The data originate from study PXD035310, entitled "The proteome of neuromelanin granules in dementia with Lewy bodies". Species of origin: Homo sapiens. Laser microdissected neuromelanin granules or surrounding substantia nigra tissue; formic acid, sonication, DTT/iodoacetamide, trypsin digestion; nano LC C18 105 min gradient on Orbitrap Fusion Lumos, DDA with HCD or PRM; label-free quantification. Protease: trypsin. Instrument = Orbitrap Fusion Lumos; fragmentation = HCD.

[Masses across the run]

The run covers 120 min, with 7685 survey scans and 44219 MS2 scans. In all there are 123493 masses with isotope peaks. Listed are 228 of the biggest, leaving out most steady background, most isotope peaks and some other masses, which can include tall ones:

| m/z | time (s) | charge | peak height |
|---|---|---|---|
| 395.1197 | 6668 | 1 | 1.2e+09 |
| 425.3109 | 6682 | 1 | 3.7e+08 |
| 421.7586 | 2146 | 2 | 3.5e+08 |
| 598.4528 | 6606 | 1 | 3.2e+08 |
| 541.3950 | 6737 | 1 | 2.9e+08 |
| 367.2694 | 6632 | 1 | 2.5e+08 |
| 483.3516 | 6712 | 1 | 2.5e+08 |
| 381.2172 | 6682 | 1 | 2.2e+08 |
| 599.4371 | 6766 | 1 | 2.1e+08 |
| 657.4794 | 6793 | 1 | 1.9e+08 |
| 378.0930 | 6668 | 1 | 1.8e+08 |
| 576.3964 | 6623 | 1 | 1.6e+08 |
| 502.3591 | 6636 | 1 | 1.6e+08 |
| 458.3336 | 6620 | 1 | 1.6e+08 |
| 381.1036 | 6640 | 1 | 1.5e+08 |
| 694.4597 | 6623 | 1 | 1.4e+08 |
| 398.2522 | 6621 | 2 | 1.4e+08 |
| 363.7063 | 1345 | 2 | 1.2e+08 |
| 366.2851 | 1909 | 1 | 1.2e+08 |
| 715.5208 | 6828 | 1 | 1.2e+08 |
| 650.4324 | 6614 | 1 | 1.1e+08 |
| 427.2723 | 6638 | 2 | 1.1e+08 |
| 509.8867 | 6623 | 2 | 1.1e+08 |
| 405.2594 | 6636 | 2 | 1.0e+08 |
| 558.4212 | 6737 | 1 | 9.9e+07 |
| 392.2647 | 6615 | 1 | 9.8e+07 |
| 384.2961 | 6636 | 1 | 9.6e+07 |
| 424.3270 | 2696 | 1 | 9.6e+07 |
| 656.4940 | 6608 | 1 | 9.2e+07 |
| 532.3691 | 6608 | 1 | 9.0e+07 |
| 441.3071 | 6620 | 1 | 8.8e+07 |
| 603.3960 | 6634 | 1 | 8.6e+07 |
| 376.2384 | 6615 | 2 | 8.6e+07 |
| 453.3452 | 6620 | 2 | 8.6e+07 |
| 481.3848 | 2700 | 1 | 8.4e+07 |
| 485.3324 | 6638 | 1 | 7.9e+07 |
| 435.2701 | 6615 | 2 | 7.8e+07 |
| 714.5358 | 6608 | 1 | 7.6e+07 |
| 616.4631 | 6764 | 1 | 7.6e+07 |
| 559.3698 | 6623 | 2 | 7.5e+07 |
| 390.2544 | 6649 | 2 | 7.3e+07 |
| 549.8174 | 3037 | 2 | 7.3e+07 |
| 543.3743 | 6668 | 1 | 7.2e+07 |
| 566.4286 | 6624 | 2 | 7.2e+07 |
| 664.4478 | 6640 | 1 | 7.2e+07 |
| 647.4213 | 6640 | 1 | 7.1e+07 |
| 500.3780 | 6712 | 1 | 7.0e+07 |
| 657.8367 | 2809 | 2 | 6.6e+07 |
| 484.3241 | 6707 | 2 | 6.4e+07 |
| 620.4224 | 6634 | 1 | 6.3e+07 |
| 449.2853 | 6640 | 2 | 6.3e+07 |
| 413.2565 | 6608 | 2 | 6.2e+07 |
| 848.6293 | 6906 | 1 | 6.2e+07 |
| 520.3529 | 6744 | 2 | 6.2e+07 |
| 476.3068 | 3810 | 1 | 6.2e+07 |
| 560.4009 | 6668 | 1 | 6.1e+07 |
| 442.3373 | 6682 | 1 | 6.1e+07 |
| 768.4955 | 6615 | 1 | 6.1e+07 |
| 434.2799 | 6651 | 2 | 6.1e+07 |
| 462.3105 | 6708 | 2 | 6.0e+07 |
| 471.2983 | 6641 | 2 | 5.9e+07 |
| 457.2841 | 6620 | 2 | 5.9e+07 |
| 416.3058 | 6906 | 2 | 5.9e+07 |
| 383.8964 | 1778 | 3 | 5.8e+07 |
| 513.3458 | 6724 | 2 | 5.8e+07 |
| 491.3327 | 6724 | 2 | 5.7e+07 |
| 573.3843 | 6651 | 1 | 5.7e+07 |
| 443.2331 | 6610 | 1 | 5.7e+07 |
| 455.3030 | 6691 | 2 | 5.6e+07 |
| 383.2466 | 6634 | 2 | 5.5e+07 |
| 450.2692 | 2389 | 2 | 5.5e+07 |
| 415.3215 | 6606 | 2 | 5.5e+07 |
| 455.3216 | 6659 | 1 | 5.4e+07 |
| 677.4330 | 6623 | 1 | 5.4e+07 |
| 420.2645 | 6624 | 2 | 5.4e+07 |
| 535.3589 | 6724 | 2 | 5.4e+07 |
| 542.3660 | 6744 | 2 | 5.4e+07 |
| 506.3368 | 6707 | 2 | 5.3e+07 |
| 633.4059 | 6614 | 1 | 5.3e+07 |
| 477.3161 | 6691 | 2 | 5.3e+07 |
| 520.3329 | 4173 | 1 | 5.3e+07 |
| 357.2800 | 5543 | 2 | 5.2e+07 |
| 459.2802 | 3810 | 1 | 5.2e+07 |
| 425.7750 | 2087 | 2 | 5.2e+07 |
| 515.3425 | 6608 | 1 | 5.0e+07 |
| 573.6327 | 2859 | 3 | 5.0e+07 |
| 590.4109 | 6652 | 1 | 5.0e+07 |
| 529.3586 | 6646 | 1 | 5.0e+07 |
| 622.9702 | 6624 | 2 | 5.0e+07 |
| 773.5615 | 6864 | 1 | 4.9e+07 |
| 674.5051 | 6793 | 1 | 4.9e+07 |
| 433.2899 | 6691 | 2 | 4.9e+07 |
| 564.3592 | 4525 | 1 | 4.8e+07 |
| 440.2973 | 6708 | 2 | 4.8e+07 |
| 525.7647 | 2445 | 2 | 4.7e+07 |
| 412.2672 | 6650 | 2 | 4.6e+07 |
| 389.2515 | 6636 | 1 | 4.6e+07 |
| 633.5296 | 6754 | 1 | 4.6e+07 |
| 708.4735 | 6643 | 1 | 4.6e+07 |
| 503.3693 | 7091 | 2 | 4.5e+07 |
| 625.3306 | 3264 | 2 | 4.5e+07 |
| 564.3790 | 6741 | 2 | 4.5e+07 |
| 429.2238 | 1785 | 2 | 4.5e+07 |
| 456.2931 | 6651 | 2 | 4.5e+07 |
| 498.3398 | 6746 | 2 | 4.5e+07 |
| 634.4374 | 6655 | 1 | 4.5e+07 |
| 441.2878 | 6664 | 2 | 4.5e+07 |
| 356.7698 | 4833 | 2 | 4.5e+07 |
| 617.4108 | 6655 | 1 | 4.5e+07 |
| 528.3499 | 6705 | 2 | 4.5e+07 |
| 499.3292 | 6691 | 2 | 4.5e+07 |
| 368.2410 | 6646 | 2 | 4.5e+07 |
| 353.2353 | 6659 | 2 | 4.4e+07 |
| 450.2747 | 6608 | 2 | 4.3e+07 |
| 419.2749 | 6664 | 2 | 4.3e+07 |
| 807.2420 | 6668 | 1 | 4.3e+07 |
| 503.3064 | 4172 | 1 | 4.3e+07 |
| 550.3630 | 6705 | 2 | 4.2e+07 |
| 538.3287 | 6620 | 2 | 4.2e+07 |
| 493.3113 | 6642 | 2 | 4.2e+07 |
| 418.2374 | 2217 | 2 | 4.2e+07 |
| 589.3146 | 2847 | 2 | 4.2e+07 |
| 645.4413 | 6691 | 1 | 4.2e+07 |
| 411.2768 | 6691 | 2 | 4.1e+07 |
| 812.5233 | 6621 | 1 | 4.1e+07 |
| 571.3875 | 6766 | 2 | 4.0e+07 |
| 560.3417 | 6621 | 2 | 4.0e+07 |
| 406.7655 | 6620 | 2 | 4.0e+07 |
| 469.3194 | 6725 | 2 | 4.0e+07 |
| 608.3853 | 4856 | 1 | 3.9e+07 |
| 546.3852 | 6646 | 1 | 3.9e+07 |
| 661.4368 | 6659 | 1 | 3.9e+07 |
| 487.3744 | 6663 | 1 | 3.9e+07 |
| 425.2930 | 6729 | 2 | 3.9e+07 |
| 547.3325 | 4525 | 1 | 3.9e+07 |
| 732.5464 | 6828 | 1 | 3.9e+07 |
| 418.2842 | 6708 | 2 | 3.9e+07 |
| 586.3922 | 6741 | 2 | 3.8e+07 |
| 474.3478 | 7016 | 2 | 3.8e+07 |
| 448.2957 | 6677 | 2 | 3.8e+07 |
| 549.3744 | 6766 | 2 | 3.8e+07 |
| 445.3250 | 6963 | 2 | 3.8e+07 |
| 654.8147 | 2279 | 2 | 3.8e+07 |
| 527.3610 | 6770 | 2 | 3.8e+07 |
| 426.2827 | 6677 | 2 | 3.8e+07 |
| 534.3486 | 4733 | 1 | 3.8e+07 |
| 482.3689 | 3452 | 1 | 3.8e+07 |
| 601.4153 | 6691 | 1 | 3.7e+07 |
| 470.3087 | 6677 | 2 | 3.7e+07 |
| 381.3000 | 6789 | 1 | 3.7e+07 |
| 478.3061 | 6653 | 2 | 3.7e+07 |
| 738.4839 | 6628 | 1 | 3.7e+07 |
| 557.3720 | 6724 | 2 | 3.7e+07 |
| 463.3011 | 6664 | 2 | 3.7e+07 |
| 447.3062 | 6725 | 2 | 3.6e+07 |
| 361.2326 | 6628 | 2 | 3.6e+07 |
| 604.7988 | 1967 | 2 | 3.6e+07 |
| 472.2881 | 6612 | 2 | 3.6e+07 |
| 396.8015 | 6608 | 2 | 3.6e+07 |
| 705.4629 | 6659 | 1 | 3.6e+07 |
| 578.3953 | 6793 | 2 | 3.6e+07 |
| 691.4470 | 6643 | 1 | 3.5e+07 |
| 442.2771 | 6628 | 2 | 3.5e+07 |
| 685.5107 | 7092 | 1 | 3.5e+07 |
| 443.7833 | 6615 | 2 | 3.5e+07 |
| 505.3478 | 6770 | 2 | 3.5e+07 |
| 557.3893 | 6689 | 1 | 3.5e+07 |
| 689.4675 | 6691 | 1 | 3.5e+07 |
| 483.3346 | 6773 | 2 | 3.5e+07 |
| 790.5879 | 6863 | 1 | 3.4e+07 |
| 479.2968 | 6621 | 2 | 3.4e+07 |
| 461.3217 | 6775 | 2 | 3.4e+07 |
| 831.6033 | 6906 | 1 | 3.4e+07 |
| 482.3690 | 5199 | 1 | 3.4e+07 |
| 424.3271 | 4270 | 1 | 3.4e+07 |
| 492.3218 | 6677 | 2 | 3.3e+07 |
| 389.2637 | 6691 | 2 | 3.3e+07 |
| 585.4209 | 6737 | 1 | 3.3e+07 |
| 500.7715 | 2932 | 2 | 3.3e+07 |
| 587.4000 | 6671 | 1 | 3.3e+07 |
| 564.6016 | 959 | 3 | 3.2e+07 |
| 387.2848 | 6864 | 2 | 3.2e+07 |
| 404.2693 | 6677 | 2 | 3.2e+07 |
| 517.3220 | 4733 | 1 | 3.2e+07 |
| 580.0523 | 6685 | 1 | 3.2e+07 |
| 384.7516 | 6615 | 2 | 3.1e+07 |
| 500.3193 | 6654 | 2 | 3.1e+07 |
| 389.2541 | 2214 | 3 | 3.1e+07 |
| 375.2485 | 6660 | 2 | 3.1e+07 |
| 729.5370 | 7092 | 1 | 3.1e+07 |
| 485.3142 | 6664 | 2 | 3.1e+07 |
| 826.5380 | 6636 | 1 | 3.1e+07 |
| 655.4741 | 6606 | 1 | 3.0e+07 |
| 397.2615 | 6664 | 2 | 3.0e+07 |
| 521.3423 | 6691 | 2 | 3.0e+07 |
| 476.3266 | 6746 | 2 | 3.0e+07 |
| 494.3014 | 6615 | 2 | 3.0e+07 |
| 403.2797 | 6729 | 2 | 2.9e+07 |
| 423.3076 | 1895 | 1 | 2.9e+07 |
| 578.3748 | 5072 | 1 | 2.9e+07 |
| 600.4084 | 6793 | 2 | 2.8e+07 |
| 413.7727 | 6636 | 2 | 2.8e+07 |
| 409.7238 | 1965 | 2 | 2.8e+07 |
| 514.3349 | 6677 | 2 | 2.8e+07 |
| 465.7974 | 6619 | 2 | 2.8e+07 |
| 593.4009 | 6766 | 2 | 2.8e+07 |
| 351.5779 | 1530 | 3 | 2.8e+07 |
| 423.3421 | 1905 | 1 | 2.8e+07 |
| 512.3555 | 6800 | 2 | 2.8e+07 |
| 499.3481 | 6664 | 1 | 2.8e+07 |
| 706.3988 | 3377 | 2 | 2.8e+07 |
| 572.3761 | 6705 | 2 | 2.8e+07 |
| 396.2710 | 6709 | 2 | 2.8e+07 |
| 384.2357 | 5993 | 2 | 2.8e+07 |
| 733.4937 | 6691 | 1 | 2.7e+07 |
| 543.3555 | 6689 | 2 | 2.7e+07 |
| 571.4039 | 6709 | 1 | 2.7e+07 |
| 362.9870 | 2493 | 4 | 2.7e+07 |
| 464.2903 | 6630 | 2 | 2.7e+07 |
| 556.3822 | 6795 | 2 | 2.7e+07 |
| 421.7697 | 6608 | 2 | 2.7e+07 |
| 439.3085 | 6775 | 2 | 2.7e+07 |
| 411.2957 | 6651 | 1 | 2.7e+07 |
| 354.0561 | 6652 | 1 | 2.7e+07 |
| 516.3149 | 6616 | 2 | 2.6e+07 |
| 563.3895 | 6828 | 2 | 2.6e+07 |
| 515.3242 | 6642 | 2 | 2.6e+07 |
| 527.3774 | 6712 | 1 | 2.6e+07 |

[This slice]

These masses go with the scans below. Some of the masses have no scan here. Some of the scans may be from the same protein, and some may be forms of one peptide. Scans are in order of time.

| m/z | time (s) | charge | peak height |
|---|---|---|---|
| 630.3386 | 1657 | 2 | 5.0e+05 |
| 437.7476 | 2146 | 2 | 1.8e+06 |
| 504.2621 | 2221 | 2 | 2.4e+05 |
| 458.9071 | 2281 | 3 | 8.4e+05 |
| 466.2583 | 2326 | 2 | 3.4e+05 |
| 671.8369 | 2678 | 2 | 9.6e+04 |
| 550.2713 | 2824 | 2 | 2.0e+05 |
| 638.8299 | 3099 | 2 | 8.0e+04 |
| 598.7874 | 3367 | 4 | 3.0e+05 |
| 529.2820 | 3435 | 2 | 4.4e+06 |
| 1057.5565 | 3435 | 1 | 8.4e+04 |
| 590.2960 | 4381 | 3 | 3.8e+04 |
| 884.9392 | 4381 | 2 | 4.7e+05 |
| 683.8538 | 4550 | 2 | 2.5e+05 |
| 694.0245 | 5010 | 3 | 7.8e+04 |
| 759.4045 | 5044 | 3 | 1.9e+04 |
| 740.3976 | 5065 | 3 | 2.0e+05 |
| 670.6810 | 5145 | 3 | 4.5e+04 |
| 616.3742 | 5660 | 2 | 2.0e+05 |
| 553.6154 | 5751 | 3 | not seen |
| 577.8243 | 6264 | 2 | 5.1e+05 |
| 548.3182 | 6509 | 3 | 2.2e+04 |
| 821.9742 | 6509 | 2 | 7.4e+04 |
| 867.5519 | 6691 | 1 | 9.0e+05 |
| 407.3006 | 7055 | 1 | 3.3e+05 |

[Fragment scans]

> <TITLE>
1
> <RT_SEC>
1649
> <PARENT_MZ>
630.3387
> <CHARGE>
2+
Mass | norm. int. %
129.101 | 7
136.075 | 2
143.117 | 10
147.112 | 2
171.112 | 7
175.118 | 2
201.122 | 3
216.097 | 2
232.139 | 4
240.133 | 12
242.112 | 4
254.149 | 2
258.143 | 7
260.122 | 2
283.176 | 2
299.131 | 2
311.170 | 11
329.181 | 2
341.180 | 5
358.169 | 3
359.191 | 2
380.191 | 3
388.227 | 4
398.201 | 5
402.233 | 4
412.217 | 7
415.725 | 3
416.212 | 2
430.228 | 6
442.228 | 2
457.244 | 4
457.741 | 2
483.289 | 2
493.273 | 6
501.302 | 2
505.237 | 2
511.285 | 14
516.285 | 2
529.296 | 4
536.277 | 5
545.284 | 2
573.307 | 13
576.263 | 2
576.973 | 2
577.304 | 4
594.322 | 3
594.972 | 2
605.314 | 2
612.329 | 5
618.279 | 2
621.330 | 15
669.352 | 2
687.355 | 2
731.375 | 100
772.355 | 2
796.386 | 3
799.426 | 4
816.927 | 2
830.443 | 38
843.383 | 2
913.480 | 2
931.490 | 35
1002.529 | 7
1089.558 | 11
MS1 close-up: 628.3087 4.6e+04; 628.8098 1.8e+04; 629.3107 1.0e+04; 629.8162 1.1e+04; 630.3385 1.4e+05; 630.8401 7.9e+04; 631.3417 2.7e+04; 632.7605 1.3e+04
Peak assignments: y1 +R (175.12), y2 +G (232.14), y3 +K(+27.99) (388.23), y4 +Q (516.29), y5 +G (573.31), y7 +TG (731.38), y8 +V (830.44), y8(2+) (415.73), y9 +T (931.49), y10 +A (1002.53), y11 +S (1089.56), y11(2+) (545.28), b2 +GL (171.11), b3 +S (258.14), b4 +A (329.18), b5 +T (430.23), b6 +V (529.30), y9-H2O (913.48), y9-H2O(2+) (457.24), y11-H2O(2+) (536.28), b3-H2O (240.13), b4-H2O (311.17), b5-H2O (412.22), b6-H2O (511.29), b7-H2O (612.33), b8-H2O (669.35), a2 (143.12), a5 (402.23), a6 (501.30), parent-H2O(2+) (621.33), int. LS (201.12), int. TGG (216.10), int. SAT-H2O (242.11), int. SAT (260.12), int. SATV (359.19)
Interpretation: GLSATVTGGQK(+27.99)GR - 90%
From: Myelin proteolipid protein (PLP1, P60201)

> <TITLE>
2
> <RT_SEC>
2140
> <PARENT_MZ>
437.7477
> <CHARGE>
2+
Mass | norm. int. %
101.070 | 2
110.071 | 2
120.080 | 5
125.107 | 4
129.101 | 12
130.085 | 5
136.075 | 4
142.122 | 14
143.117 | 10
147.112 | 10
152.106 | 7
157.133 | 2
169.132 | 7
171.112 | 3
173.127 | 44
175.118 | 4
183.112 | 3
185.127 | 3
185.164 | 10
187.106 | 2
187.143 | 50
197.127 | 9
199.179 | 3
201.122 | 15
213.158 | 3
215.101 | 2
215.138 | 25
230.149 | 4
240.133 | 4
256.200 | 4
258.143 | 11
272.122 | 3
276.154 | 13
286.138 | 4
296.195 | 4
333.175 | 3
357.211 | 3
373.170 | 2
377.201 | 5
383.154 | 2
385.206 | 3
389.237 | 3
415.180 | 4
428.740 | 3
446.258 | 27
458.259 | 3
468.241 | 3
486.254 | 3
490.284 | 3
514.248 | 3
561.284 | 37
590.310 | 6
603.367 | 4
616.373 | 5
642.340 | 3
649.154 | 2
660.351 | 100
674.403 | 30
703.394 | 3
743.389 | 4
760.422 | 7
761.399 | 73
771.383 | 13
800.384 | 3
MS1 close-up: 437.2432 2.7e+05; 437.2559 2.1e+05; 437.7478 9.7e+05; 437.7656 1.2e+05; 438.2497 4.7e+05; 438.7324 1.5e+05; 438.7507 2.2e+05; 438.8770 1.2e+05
Peak assignments: y1 +K (147.11), y2 +E (276.15), y3 +L (389.24), y4 +G (446.26), y5 +D (561.28), y6 +V (660.35), y7 +T (761.40), b2 +LT (215.14), b5 +VDG (486.25), y1-H2O (129.10), y1-NH3 (130.09), y2-H2O (258.14), y6-H2O (642.34), y7-H2O (743.39), b2-H2O (197.13), b3-H2O (296.20), b5-H2O (468.24), a2 (187.14), a5 (458.26), parent-H2O(2+) (428.74), int. GL-CO (143.12), int. GL (171.11), int. VD-CO (187.11), int. VD (215.10), int. VDG (272.12), int. DGL (286.14), int. TVDG (373.17), int. VDGL (385.21), int. DGLE (415.18)
Interpretation: LTVDGLEK - 99%
From: Microtubule-associated protein RP/EB family member 3 (MAPRE3, Q9UPY8)
Another precursor seems to contribute: TVALLTEK (2+, m/z 437.77): b2 (201.12), y3 (377.20), y4 (490.28), y5 (603.37), y6 (674.40)

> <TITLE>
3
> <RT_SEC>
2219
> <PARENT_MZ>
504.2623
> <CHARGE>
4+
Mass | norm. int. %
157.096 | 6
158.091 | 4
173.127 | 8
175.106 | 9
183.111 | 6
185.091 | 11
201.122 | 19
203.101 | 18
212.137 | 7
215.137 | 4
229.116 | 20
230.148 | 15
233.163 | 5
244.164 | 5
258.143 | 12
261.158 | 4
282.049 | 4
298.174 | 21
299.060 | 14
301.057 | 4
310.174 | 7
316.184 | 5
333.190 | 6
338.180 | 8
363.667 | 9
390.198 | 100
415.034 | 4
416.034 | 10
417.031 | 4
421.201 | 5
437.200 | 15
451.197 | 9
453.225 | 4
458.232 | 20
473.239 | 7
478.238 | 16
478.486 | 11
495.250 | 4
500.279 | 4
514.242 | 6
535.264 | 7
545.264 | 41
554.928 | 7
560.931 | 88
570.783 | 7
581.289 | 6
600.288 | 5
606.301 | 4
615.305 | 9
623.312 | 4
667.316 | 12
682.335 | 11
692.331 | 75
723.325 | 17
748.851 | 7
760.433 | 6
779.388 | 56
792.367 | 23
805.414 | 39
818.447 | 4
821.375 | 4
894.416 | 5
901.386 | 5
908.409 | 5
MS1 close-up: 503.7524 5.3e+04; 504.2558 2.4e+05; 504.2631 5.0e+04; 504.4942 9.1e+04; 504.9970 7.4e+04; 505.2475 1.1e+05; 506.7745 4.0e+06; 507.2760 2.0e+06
Peak assignments: no ion series assigned
Interpretation: no reliable match

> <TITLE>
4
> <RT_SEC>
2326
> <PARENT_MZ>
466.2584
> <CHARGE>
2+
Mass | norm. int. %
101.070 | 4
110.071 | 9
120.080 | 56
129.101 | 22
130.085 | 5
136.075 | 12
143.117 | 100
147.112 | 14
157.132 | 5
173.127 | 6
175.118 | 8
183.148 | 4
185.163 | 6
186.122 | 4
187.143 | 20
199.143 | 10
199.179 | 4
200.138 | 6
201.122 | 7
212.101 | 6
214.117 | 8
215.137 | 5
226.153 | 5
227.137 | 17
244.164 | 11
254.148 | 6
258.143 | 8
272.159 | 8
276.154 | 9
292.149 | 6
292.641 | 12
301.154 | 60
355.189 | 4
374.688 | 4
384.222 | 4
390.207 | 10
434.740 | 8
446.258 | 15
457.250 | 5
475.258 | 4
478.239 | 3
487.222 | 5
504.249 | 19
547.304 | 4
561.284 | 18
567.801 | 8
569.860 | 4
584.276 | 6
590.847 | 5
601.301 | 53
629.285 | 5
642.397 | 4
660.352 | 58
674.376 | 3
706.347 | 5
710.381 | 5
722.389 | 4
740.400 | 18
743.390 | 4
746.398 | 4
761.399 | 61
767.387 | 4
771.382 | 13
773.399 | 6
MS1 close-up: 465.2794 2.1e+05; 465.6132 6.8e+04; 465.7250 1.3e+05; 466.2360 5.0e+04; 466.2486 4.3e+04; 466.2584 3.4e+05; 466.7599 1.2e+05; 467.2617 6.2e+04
Relative to scan 2, the neutral mass is about 57.02 Da heavier. Recurring here: scan 2's y1, y2, y4, y5, y6 and y7. Moved by the same mass: scan 2's b2 to 272.16.
Peak assignments: y1 +K (147.11), y2 +E (276.15), y4 +GL (446.26), y5 +D (561.28), y6 +V (660.35), y7 +T (761.40), b2 +(+57.02)-LT (272.16), y1-H2O (129.10), y1-NH3 (130.09), y2-H2O (258.14), y7-H2O (743.39), b2-H2O (254.15), b7-H2O (767.39), a1 (143.12), a2 (244.16), parent-H2O(2+) (457.25)
Interpretation: (+57.02)-LTVDGLEK - 85%
From: Microtubule-associated protein RP/EB family member 3 (MAPRE3, Q9UPY8)

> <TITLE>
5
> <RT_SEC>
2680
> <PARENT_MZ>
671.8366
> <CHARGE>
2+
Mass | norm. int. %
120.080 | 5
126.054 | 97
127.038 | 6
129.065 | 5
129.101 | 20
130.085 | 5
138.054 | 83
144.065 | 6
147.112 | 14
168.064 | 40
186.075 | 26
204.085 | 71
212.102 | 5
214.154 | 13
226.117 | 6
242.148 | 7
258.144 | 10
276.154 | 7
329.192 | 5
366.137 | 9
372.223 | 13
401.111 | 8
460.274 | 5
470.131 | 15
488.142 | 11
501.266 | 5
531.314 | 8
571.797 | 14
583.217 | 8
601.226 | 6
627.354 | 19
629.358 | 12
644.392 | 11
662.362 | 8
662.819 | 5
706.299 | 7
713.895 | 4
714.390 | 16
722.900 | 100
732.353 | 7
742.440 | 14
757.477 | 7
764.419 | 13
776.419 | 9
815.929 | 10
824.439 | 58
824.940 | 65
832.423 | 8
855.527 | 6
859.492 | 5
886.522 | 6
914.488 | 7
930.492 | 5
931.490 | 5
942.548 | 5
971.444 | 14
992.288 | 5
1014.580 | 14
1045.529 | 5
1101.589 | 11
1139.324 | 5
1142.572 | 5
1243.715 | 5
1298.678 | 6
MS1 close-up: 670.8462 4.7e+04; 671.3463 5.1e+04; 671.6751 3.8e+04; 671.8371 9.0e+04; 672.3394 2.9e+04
Peak assignments: y1 +K (147.11), y3 +PQ (372.22), y4 +E (501.27), y5 +K (629.36), y6 +L (742.44), y7 +L (855.53), y8 +S (942.55), b3 +C(+39.99)EQ (401.11), b4 +S (488.14), b5 +L (601.23), b8 +LKE (971.44), y1-H2O (129.10), y1-NH3 (130.09), y2-NH3 (258.14), b4-H2O (470.13), b5-H2O (583.22)
Interpretation: C(+39.99)EQSLLKEPQK - 40%
From: Neurochondrin (NCDN, Q9UBB6), if the peptide is right

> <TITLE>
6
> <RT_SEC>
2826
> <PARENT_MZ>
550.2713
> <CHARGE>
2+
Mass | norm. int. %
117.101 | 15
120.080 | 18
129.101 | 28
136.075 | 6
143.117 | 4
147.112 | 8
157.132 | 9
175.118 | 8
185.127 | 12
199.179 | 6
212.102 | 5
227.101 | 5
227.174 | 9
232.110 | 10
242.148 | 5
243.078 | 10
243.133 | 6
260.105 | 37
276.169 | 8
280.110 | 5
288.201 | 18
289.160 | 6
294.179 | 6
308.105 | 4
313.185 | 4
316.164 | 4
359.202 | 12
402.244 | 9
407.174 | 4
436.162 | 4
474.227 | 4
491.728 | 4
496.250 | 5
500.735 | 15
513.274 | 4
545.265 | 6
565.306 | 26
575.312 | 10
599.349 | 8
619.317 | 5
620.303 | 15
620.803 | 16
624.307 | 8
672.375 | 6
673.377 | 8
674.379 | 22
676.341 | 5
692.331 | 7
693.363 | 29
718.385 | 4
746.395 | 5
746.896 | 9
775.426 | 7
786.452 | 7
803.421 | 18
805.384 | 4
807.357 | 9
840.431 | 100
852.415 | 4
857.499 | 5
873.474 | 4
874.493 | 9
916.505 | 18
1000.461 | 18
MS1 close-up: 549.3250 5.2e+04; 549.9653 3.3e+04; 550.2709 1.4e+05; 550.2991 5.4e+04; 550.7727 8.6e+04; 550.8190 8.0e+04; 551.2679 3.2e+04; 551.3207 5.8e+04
Peak assignments: y1 +R (175.12), y2 +N (289.16), y3 +L (402.24), y4 +Y (565.31), y5 +Q (693.36), y6 +F (840.43), y7 +C(+57.02) (1000.46), y7(2+) (500.74), b2 +VC(+57.02) (260.11), b3 +F (407.17), y5-NH3 (676.34), a2 (232.11), int. C(+57.02)F-CO (280.11), int. C(+57.02)F (308.11), int. C(+57.02)FQ (436.16), imm(F) (120.08), imm(Y) (136.08)
Interpretation: VC(+57.02)FQYLNR - 99%
From: Protein-arginine deiminase type-2 (PADI2, Q9Y2J8)
Another precursor seems to contribute: ALLEVVQSGGK (2+, m/z 550.82): y1 (147.11), b2 (185.13), y6 (575.31), y7 (674.38), y8 (803.42), y9 (916.51)

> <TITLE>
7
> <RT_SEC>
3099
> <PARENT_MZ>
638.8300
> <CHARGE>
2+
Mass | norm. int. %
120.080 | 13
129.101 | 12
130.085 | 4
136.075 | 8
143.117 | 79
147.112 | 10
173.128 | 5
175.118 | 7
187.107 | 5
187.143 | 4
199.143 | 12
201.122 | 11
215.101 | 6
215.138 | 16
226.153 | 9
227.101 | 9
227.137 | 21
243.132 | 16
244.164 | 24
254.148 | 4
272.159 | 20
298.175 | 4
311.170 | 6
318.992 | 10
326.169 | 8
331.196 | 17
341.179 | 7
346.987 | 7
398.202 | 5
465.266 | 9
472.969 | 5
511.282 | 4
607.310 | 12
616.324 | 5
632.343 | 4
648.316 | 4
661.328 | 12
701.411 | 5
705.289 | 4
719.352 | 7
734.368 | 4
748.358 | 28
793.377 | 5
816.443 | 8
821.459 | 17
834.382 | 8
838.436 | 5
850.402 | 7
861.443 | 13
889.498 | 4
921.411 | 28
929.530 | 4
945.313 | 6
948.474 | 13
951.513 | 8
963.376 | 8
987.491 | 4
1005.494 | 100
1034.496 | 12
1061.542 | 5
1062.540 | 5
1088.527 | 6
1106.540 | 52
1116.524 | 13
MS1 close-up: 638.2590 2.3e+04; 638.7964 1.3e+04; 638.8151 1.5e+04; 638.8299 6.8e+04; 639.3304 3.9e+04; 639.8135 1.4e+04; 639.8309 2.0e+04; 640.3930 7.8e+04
Peak assignments: y1 +K (147.11), y2 +P (244.16), y3 +S (331.20), y6 +GWS (661.33), y7 +S (748.36), y8 +L (861.44), y9 +S (948.47), y10 +G (1005.49), y11 +T (1106.54), b2 +(+57.02)-LT (272.16), b6 (616.32), y1-H2O (129.10), y1-NH3 (130.09), y2-H2O (226.15), y2-NH3 (227.14), y10-H2O (987.49), y11-H2O (1088.53), b2-H2O (254.15), b3-H2O (311.17), b4-H2O (398.20), b5-H2O (511.28), a1 (143.12), int. SL-CO (173.13), int. SL (201.12)
Interpretation: (+57.02)-LTGSLSGWSSPK - 60%
From: Aconitate hydratase, mitochondrial (ACO2, Q99798), if the peptide is right

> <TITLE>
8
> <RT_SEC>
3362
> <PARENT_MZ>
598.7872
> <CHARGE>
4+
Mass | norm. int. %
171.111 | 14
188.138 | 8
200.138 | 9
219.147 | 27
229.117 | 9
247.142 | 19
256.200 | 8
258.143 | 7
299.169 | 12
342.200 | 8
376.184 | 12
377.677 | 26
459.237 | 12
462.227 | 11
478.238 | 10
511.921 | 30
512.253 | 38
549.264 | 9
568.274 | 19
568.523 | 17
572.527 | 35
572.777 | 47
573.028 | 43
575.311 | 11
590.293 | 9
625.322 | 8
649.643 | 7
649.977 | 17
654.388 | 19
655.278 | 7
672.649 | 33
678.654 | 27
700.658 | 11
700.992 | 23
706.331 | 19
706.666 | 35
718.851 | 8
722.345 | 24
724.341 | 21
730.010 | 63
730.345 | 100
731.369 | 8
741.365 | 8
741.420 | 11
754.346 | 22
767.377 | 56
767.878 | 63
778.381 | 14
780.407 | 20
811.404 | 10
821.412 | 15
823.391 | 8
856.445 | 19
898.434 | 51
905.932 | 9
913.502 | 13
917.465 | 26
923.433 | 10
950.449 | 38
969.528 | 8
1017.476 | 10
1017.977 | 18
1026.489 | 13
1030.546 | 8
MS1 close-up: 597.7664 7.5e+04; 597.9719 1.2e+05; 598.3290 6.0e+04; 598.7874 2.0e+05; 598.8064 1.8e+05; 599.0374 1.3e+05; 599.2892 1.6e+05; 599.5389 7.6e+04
Peak assignments: y6 (780.41), y7 +H (917.47), y7(2+) (459.24), y8 +I (1030.55), y11(2+) +NEY (718.85), y12(2+) +P (767.38), y12(3+) (511.92), b2 +VA (171.11), b17(3+) (706.33), y2-H2O (258.14), y13-NH3(2+) (823.39), int. DLL (342.20), int. PNEYIH (754.35), y12(3+) 13C (512.25), b17(3+) 13C (706.67), y12(2+) 13C (767.88)
Interpretation: VAMSH(+57.02)FEPNEYIHYDLLEK - 35%; or (+57.02)-VAMSHFEPNEYIHYDLLEK - 10%; or VAMSHFE(+57.02)PNEYIHYDLLEK - 10%; or VAM(+57.02)SHFEPNEYIHYDLLEK - 10%
Too few site-determining ions to place the modification firmly.
From: Aconitate hydratase, mitochondrial (ACO2, Q99798), if the peptide is right

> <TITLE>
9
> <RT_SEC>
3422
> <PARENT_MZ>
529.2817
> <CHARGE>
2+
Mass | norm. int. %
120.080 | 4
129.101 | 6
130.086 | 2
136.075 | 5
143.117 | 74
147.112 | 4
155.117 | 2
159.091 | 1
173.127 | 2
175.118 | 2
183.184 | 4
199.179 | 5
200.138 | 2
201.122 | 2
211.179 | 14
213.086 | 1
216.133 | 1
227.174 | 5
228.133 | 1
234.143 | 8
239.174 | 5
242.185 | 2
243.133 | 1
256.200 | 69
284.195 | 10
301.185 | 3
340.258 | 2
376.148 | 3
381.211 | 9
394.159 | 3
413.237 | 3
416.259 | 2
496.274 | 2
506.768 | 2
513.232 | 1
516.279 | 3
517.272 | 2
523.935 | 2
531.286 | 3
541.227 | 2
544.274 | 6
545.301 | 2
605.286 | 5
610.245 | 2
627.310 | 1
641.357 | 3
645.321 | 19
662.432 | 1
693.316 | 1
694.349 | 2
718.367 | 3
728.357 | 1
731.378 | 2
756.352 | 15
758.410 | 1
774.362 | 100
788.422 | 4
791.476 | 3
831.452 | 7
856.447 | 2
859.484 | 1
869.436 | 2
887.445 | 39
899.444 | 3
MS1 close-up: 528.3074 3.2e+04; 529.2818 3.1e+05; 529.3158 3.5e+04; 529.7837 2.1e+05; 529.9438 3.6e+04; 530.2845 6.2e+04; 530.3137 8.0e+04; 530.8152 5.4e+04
Peak assignments: y1 +K (147.11), y2 +S (234.14), y3 +F (381.21), y4 +Y (544.27), y5 +T (645.32), y6 +E (774.36), y7 +I (887.45), b2 +(+57.02)-LI (284.20), b3 +E (413.24), y1-H2O (129.10), y1-NH3 (130.09), y2-H2O (216.13), y5-H2O (627.31), y6-H2O (756.35), y7-H2O (869.44), b4-H2O (496.27), a1 (143.12), a2 (256.20), int. IE (243.13), int. ETY-H2O (376.15), int. ETY (394.16), int. ETYF (541.23), imm(F) (120.08), imm(Y) (136.08)
Interpretation: (+57.02)-LIETYFSK - 85%
From: Myelin proteolipid protein (PLP1, P60201)

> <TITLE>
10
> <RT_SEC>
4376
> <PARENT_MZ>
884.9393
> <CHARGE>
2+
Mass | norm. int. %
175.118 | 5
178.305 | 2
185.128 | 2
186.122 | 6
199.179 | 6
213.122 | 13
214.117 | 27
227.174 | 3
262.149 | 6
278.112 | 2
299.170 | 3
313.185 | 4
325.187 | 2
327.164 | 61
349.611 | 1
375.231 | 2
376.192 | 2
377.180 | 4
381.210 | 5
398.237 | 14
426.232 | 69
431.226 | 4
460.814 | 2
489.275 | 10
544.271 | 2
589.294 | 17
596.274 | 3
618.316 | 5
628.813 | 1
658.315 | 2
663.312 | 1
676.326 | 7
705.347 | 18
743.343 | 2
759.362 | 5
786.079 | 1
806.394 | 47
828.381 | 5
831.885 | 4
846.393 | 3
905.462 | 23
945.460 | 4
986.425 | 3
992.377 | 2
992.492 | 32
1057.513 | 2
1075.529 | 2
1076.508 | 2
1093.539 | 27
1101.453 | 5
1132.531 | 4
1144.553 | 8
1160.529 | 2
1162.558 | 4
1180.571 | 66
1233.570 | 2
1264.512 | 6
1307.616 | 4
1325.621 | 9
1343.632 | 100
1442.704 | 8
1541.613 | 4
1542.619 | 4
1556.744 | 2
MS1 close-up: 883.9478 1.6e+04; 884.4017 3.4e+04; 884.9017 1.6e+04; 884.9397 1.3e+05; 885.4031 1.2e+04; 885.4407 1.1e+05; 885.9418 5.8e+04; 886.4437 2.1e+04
Peak assignments: y1 +R (175.12), y2 +S (262.15), y3 +L (375.23), y4 +N (489.28), y5 +E (618.32), y6 +S (705.35), y7 +T (806.39), y8 +V (905.46), y9 +S (992.49), y10 +T (1093.54), y11 +S (1180.57), y12 +Y (1343.63), y13 +V (1442.70), y14 +N (1556.74), b2 +(+42.01)-AV (213.12), b3 +N (327.16), b4 +V (426.23), b5 +Y (589.29), b6 +S (676.33), y10-H2O (1075.53), y10-NH3 (1076.51), y11-H2O (1162.56), y12-H2O (1325.62), y12-H2O(2+) (663.31), b6-H2O (658.32), b7-H2O (759.36), b8-H2O (846.39), b9-H2O (945.46), a2 (185.13), a3 (299.17), a4 (398.24), int. VN-CO (186.12), int. VN (214.12), int. VNV (313.19), int. NVY (377.18)
Interpretation: (+42.01)-AVNVYSTSVTSENLSR - 99%
From: Microtubule-associated protein RP/EB family member 3 (MAPRE3, Q9UPY8)

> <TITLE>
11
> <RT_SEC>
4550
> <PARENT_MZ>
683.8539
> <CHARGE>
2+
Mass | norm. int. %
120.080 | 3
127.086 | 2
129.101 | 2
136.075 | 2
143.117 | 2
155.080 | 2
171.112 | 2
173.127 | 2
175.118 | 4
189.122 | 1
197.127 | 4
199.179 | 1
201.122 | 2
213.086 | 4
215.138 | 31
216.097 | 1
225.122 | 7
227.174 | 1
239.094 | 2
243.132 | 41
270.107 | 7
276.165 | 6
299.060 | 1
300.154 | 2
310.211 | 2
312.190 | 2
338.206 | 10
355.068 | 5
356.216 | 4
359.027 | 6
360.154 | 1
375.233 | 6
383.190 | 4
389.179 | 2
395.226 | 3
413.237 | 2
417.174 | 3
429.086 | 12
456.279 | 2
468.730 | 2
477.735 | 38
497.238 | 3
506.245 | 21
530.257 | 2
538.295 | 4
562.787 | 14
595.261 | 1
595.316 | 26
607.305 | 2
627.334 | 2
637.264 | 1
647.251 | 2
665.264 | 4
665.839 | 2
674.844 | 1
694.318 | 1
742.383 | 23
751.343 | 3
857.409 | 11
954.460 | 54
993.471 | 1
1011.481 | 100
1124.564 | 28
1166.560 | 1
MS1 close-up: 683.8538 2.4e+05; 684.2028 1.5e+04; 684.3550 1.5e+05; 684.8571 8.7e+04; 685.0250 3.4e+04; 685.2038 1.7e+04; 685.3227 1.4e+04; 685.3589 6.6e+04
Peak assignments: y1 +R (175.12), y2 +T (276.17), y3 +V (375.23), y4 +Y (538.30), y5 +G (595.32), y6 +F (742.38), y7 +D (857.41), y8 +P (954.46), y8(2+) (477.74), y9 +G (1011.48), y9(2+) (506.25), y10 +L (1124.56), y10(2+) (562.79), b2 +EL (243.13), b3 +L (356.22), b4 +G (413.24), y8-H2O(2+) (468.73), y9-H2O (993.47), y9-H2O(2+) (497.24), b2-H2O (225.12), b3-H2O (338.21), b4-H2O (395.23), b6-H2O (607.31), a2 (215.14), parent-H2O(2+) (674.84), int. GP-CO (127.09), int. LG-CO (143.12), int. GP (155.08), int. LG (171.11), int. VT-CO (173.13), int. LL-CO (199.18), int. VT (201.12), int. PD (213.09), int. LL (227.17), int. GPD (270.11), int. PDF (360.15), int. LGPD (383.19), int. GPDF (417.17), imm(F) (120.08), imm(Y) (136.08)
Interpretation: ELLGPDFGYVTR - 99%
From: Protein-arginine deiminase type-2 (PADI2, Q9Y2J8)

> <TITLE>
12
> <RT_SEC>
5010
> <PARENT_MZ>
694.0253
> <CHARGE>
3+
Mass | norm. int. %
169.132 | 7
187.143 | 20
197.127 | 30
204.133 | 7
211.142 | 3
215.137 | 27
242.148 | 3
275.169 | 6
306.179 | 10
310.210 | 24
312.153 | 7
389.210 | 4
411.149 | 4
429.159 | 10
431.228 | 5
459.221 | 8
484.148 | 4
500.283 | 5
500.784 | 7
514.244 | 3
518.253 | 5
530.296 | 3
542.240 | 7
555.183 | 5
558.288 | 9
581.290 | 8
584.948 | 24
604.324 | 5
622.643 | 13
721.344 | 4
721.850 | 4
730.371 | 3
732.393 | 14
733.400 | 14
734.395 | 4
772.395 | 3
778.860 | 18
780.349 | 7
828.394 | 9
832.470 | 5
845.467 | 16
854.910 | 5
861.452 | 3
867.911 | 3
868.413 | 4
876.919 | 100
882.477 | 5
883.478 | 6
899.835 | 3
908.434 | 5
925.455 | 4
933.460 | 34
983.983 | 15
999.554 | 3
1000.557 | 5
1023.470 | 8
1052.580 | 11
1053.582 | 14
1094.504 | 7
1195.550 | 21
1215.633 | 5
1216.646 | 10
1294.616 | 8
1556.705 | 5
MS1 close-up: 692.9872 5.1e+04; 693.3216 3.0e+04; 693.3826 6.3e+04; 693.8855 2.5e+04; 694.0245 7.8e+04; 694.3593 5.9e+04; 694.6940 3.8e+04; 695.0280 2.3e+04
Peak assignments: no ion series assigned
Interpretation: unassigned

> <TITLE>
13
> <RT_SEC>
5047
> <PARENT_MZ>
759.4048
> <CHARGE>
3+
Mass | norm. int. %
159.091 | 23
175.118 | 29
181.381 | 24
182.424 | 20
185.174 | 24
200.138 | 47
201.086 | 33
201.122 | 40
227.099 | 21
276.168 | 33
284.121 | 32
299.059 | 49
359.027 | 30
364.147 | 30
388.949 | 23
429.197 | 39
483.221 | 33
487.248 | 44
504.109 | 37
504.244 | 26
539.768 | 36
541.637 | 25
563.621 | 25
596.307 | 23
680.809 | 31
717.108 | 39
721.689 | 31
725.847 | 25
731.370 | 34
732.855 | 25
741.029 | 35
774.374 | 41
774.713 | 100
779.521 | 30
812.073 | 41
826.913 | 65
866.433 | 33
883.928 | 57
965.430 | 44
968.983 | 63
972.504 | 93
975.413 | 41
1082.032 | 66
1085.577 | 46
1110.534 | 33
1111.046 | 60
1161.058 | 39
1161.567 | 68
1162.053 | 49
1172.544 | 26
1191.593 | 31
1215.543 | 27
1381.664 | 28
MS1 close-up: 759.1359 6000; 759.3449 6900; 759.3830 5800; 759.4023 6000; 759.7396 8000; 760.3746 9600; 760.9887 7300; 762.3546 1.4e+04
Peak assignments: y4 (504.24), y6 +NI (731.37), y9 +GAI (972.50), y10 +I (1085.58), b9 (965.43), b9(2+) (483.22), b10(2+) +L (539.77), b11 +L (1191.59), b11(2+) (596.31)
Interpretation: GHLDNISNNLLIGAINIE(+57.02)NGK - 30%; or GHLDNISNNLLIGAINIENGK(+57.02) - 5%
Too few site-determining ions to place the modification firmly.
From: Aconitate hydratase, mitochondrial (ACO2, Q99798), if the peptide is right

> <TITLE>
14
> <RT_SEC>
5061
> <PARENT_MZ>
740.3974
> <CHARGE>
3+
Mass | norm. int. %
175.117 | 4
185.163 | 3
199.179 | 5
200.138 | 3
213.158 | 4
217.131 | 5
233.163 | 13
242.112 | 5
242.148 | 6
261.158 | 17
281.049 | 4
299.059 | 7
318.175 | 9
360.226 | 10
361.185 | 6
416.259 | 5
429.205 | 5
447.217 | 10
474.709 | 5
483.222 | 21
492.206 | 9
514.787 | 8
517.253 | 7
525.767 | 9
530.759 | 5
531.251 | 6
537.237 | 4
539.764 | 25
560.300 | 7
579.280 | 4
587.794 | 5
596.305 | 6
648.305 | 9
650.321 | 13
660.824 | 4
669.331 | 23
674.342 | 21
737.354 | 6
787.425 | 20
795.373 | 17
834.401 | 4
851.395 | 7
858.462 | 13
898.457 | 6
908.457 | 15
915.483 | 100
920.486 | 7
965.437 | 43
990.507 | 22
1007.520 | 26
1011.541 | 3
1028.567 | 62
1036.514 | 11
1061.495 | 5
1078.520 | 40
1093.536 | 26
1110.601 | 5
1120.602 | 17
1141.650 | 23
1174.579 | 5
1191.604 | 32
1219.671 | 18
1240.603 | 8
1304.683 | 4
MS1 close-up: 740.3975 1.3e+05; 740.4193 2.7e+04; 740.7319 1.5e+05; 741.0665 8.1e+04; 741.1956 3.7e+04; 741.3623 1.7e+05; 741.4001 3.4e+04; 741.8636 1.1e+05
Peak assignments: y3 +NGK (318.18), y4 +E (447.22), y5 +I (560.30), y6 +N (674.34), y7 +I (787.43), y8 +A (858.46), y9 +G (915.48), y10 +I (1028.57), y10(2+) (514.79), y11 +L (1141.65), b5 (537.24), b6 +I (650.32), b7 +S (737.35), b8 +N (851.40), b9 +N (965.44), b9(2+) (483.22), b10 +L (1078.52), b10(2+) (539.76), b11 +L (1191.60), b11(2+) (596.31), b12 +I (1304.68), y4-H2O (429.21), y9-NH3 (898.46), y10-NH3 (1011.54), b9-NH3(2+) (474.71), b10-NH3 (1061.50), b10-H2O(2+) (530.76), b10-NH3(2+) (531.25), b11-NH3 (1174.58), b11-NH3(2+) (587.79), int. IGA (242.15)
Interpretation: GHLDNISNNLLIGAINIENGK - 99%
From: Aconitate hydratase, mitochondrial (ACO2, Q99798)

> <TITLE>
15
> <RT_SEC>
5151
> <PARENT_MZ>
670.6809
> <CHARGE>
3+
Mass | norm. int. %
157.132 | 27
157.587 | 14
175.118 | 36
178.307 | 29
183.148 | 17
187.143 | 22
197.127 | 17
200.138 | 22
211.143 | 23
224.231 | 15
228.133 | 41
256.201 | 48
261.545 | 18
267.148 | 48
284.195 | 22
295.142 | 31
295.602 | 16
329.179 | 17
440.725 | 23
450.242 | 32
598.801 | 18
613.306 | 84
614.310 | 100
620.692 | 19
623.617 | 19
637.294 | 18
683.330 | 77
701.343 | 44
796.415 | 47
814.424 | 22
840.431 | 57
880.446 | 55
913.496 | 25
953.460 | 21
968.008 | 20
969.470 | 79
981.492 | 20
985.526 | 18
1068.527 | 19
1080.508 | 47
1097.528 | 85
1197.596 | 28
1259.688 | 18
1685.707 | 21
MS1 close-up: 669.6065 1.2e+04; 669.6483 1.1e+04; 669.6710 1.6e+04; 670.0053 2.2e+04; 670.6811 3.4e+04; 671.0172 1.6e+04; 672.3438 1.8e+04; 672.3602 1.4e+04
Peak assignments: y1 +R (175.12), y3 +FQ (450.24), y4 +Y (613.31), y6 +NL (840.43), y7 +E (969.47), y8 +Q (1097.53), y9(2+) +V (598.80), b2 +(+57.02)-IL (284.20), b5 +SNE (614.31), b6 +S (701.34), b7 +L (814.42), b8 +V (913.50), y8-NH3 (1080.51), b6-H2O (683.33), b7-H2O (796.42), a2 (256.20), int. VQ-CO (200.14), int. VQ (228.13)
Interpretation: (+57.02)-ILSNESLVQENLYFQR - 65%
From: Protein-arginine deiminase type-2 (PADI2, Q9Y2J8), if the peptide is right

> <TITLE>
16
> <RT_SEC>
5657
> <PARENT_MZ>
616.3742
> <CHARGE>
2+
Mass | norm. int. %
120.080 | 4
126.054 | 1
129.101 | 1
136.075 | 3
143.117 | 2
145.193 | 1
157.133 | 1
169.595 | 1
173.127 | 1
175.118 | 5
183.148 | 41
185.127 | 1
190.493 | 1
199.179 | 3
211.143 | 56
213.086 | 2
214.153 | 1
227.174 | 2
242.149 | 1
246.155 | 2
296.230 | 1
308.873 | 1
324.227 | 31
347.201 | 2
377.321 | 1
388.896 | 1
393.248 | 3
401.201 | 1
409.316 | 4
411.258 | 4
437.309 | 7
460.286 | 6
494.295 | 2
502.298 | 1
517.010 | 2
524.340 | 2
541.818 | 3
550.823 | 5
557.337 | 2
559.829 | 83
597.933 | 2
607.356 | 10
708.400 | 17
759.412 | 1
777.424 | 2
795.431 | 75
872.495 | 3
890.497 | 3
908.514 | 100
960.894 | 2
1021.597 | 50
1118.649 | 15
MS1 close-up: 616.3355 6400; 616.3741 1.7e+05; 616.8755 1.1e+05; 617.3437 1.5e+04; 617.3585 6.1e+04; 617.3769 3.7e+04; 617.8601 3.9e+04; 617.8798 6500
Peak assignments: y1 +R (175.12), y2 +A (246.16), y3 +T (347.20), y4 +L (460.29), y5 +F (607.36), y6 +T (708.40), y7 +S (795.43), y8 +L (908.51), y9 +I (1021.60), y10 +P (1118.65), y10(2+) (559.83), b2 +IP (211.14), b3 +I (324.23), b4 +L (437.31), b5 +S (524.34), y7-H2O (777.42), y8-H2O (890.50), y9-H2O(2+) (502.30), y10-H2O(2+) (550.82), a2 (183.15), a3 (296.23), a4 (409.32), int. IL-CO (199.18), int. IL (227.17), int. PILS (411.26), imm(F) (120.08)
Interpretation: IPILSTFLTAR - 99%
From: Neurochondrin (NCDN, Q9UBB6)

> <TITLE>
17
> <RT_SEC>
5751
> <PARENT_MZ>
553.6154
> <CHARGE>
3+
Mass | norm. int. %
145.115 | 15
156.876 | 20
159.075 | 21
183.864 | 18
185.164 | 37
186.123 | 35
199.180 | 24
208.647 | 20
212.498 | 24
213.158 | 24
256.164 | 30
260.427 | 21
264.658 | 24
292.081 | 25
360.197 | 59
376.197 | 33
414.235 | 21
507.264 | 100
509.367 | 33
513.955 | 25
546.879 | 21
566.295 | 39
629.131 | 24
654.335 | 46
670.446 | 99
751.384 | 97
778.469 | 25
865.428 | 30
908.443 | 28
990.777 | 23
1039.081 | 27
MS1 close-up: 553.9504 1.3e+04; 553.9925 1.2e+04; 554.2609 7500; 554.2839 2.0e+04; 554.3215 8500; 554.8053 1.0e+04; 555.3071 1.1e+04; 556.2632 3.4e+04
Peak assignments: y3 +GQR (360.20), y4 +F (507.26), y5 +F (654.34), y6 +P (751.38), y6(2+) (376.20), y7 +N (865.43), b3 +VGV (256.16), b5 +FY (566.30), b8 +VEN (908.44)
Interpretation: VGVFYVENPFFGQR - 99%
From: Protein-arginine deiminase type-2 (PADI2, Q9Y2J8)

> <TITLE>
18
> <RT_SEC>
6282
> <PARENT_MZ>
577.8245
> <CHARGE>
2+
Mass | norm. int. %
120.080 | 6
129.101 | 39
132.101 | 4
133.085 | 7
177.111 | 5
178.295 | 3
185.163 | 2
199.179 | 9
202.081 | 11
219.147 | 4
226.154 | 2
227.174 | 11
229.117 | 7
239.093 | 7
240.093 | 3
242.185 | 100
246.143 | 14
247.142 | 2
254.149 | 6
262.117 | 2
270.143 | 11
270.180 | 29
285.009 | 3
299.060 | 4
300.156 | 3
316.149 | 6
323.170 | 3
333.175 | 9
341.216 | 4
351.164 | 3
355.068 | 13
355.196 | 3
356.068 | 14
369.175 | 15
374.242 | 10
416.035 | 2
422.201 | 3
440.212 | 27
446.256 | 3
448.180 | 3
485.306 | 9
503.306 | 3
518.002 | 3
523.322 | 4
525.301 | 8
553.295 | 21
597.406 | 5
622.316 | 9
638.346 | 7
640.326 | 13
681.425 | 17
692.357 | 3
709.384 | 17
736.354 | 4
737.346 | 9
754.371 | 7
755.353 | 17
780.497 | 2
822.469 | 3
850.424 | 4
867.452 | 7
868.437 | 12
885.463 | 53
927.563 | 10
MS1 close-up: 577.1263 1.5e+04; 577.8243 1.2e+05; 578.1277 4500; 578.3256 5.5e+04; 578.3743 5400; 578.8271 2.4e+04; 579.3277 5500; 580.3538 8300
Peak assignments: y1 +I (132.10), y2 +N (246.14), y3 +S (333.18), y4 +L (446.26), y9 (885.46), b2 +(+57.02)-VL (270.18), b5 +PGV (523.32), b6 +D (638.35), b7 +A (709.38), b8 +L (822.47), y2-NH3 (229.12), y3-NH3 (316.15), y9-H2O (867.45), y9-NH3 (868.44), a1 (129.10), a2 (242.19), int. SN (202.08), int. PGV (254.15), int. DAL (300.16), int. PGVD (369.18), int. PGVDA (440.21), int. PGVDAL (553.30)
Interpretation: (+57.02)-VLPGVDALSNI - 65%
From: Phosphoglycerate kinase 1 (PGK1, P00558), if the peptide is right

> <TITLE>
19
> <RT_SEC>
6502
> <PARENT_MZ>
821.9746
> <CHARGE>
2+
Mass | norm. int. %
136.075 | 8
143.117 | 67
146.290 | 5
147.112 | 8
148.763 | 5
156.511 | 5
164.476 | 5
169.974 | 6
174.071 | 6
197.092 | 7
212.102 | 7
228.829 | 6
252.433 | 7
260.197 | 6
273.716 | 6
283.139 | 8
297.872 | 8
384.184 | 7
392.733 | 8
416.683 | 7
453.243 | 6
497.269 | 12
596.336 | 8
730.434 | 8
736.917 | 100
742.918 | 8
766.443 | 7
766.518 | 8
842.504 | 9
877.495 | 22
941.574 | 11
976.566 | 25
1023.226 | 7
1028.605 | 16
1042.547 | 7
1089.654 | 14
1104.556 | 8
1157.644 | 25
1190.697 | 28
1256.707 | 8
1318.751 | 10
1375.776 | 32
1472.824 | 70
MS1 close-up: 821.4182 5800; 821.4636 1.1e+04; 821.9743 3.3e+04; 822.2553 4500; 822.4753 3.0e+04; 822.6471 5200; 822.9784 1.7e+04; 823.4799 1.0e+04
Peak assignments: y1 +K (147.11), y2 +L (260.20), y6 (730.43), y7 +F (877.50), y8 +V (976.57), y9 +L (1089.65), y10 +T (1190.70), y12 +GA (1318.75), y13 +G (1375.78), y14 +P (1472.82), y14(2+) (736.92), b5 (453.24), b8 +TLV (766.44), b10 +FE (1042.55), a1 (143.12), int. PGG (212.10), int. PGGA (283.14), int. PGGAT (384.18), int. PGGATL (497.27)
Interpretation: (+57.02)-IPGGATLVFEVELLK - 90%
From: Peptidyl-prolyl cis-trans isomerase FKBP2 (FKBP2, P26885)

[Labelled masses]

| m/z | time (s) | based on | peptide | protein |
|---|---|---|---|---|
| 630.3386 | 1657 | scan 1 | GLSATVTGGQK(+27.99)GR | PLP1 |
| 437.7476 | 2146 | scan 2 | LTVDGLEK | MAPRE3 |
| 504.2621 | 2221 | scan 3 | unlabelled | - |
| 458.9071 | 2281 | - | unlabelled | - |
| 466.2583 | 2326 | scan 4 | (+57.02)-LTVDGLEK | MAPRE3 |
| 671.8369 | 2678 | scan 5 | C(+39.99)EQSLLKEPQK (only a guess) | NCDN, if the peptide is right |
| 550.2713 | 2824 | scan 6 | VC(+57.02)FQYLNR | PADI2 |
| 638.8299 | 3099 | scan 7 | (+57.02)-LTGSLSGWSSPK (uncertain) | ACO2, if the peptide is right |
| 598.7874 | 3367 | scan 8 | VAMSH(+57.02)FEPNEYIHYDLLEK (only a guess) | ACO2, if the peptide is right |
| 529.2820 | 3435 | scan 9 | (+57.02)-LIETYFSK | PLP1 |
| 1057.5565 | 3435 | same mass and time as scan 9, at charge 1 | (+57.02)-LIETYFSK | PLP1 |
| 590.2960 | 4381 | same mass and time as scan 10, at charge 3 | (+42.01)-AVNVYSTSVTSENLSR | MAPRE3 |
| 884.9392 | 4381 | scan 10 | (+42.01)-AVNVYSTSVTSENLSR | MAPRE3 |
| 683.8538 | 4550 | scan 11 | ELLGPDFGYVTR | PADI2 |
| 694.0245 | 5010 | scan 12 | unlabelled | - |
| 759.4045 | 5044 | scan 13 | GHLDNISNNLLIGAINIE(+57.02)NGK (only a guess) | ACO2, if the peptide is right |
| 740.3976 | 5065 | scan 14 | GHLDNISNNLLIGAINIENGK | ACO2 |
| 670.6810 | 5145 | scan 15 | (+57.02)-ILSNESLVQENLYFQR (uncertain) | PADI2, if the peptide is right |
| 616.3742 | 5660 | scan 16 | IPILSTFLTAR | NCDN |
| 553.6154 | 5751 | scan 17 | VGVFYVENPFFGQR | PADI2 |
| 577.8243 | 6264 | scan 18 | (+57.02)-VLPGVDALSNI (uncertain) | PGK1, if the peptide is right |
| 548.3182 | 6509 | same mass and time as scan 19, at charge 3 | (+57.02)-IPGGATLVFEVELLK | FKBP2 |
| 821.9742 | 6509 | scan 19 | (+57.02)-IPGGATLVFEVELLK | FKBP2 |
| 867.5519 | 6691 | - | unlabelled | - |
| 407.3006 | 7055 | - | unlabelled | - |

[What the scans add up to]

- Scans 1 and 9: 2 peptides of Myelin proteolipid protein (PLP1, P60201). These scans cover residues 46-53 and 112-124 of its 277 residues.
- Scans 2, 4 and 10: 2 peptides of Microtubule-associated protein RP/EB family member 3 (MAPRE3, Q9UPY8). These scans cover residues 2-17 and 214-221 of its 281 residues.
- Scans 6, 11 and 17: 3 peptides of Protein-arginine deiminase type-2 (PADI2, Q9Y2J8). These scans cover residues 212-225, 337-344 and 384-395 of its 665 residues. Scan 15 may belong here too.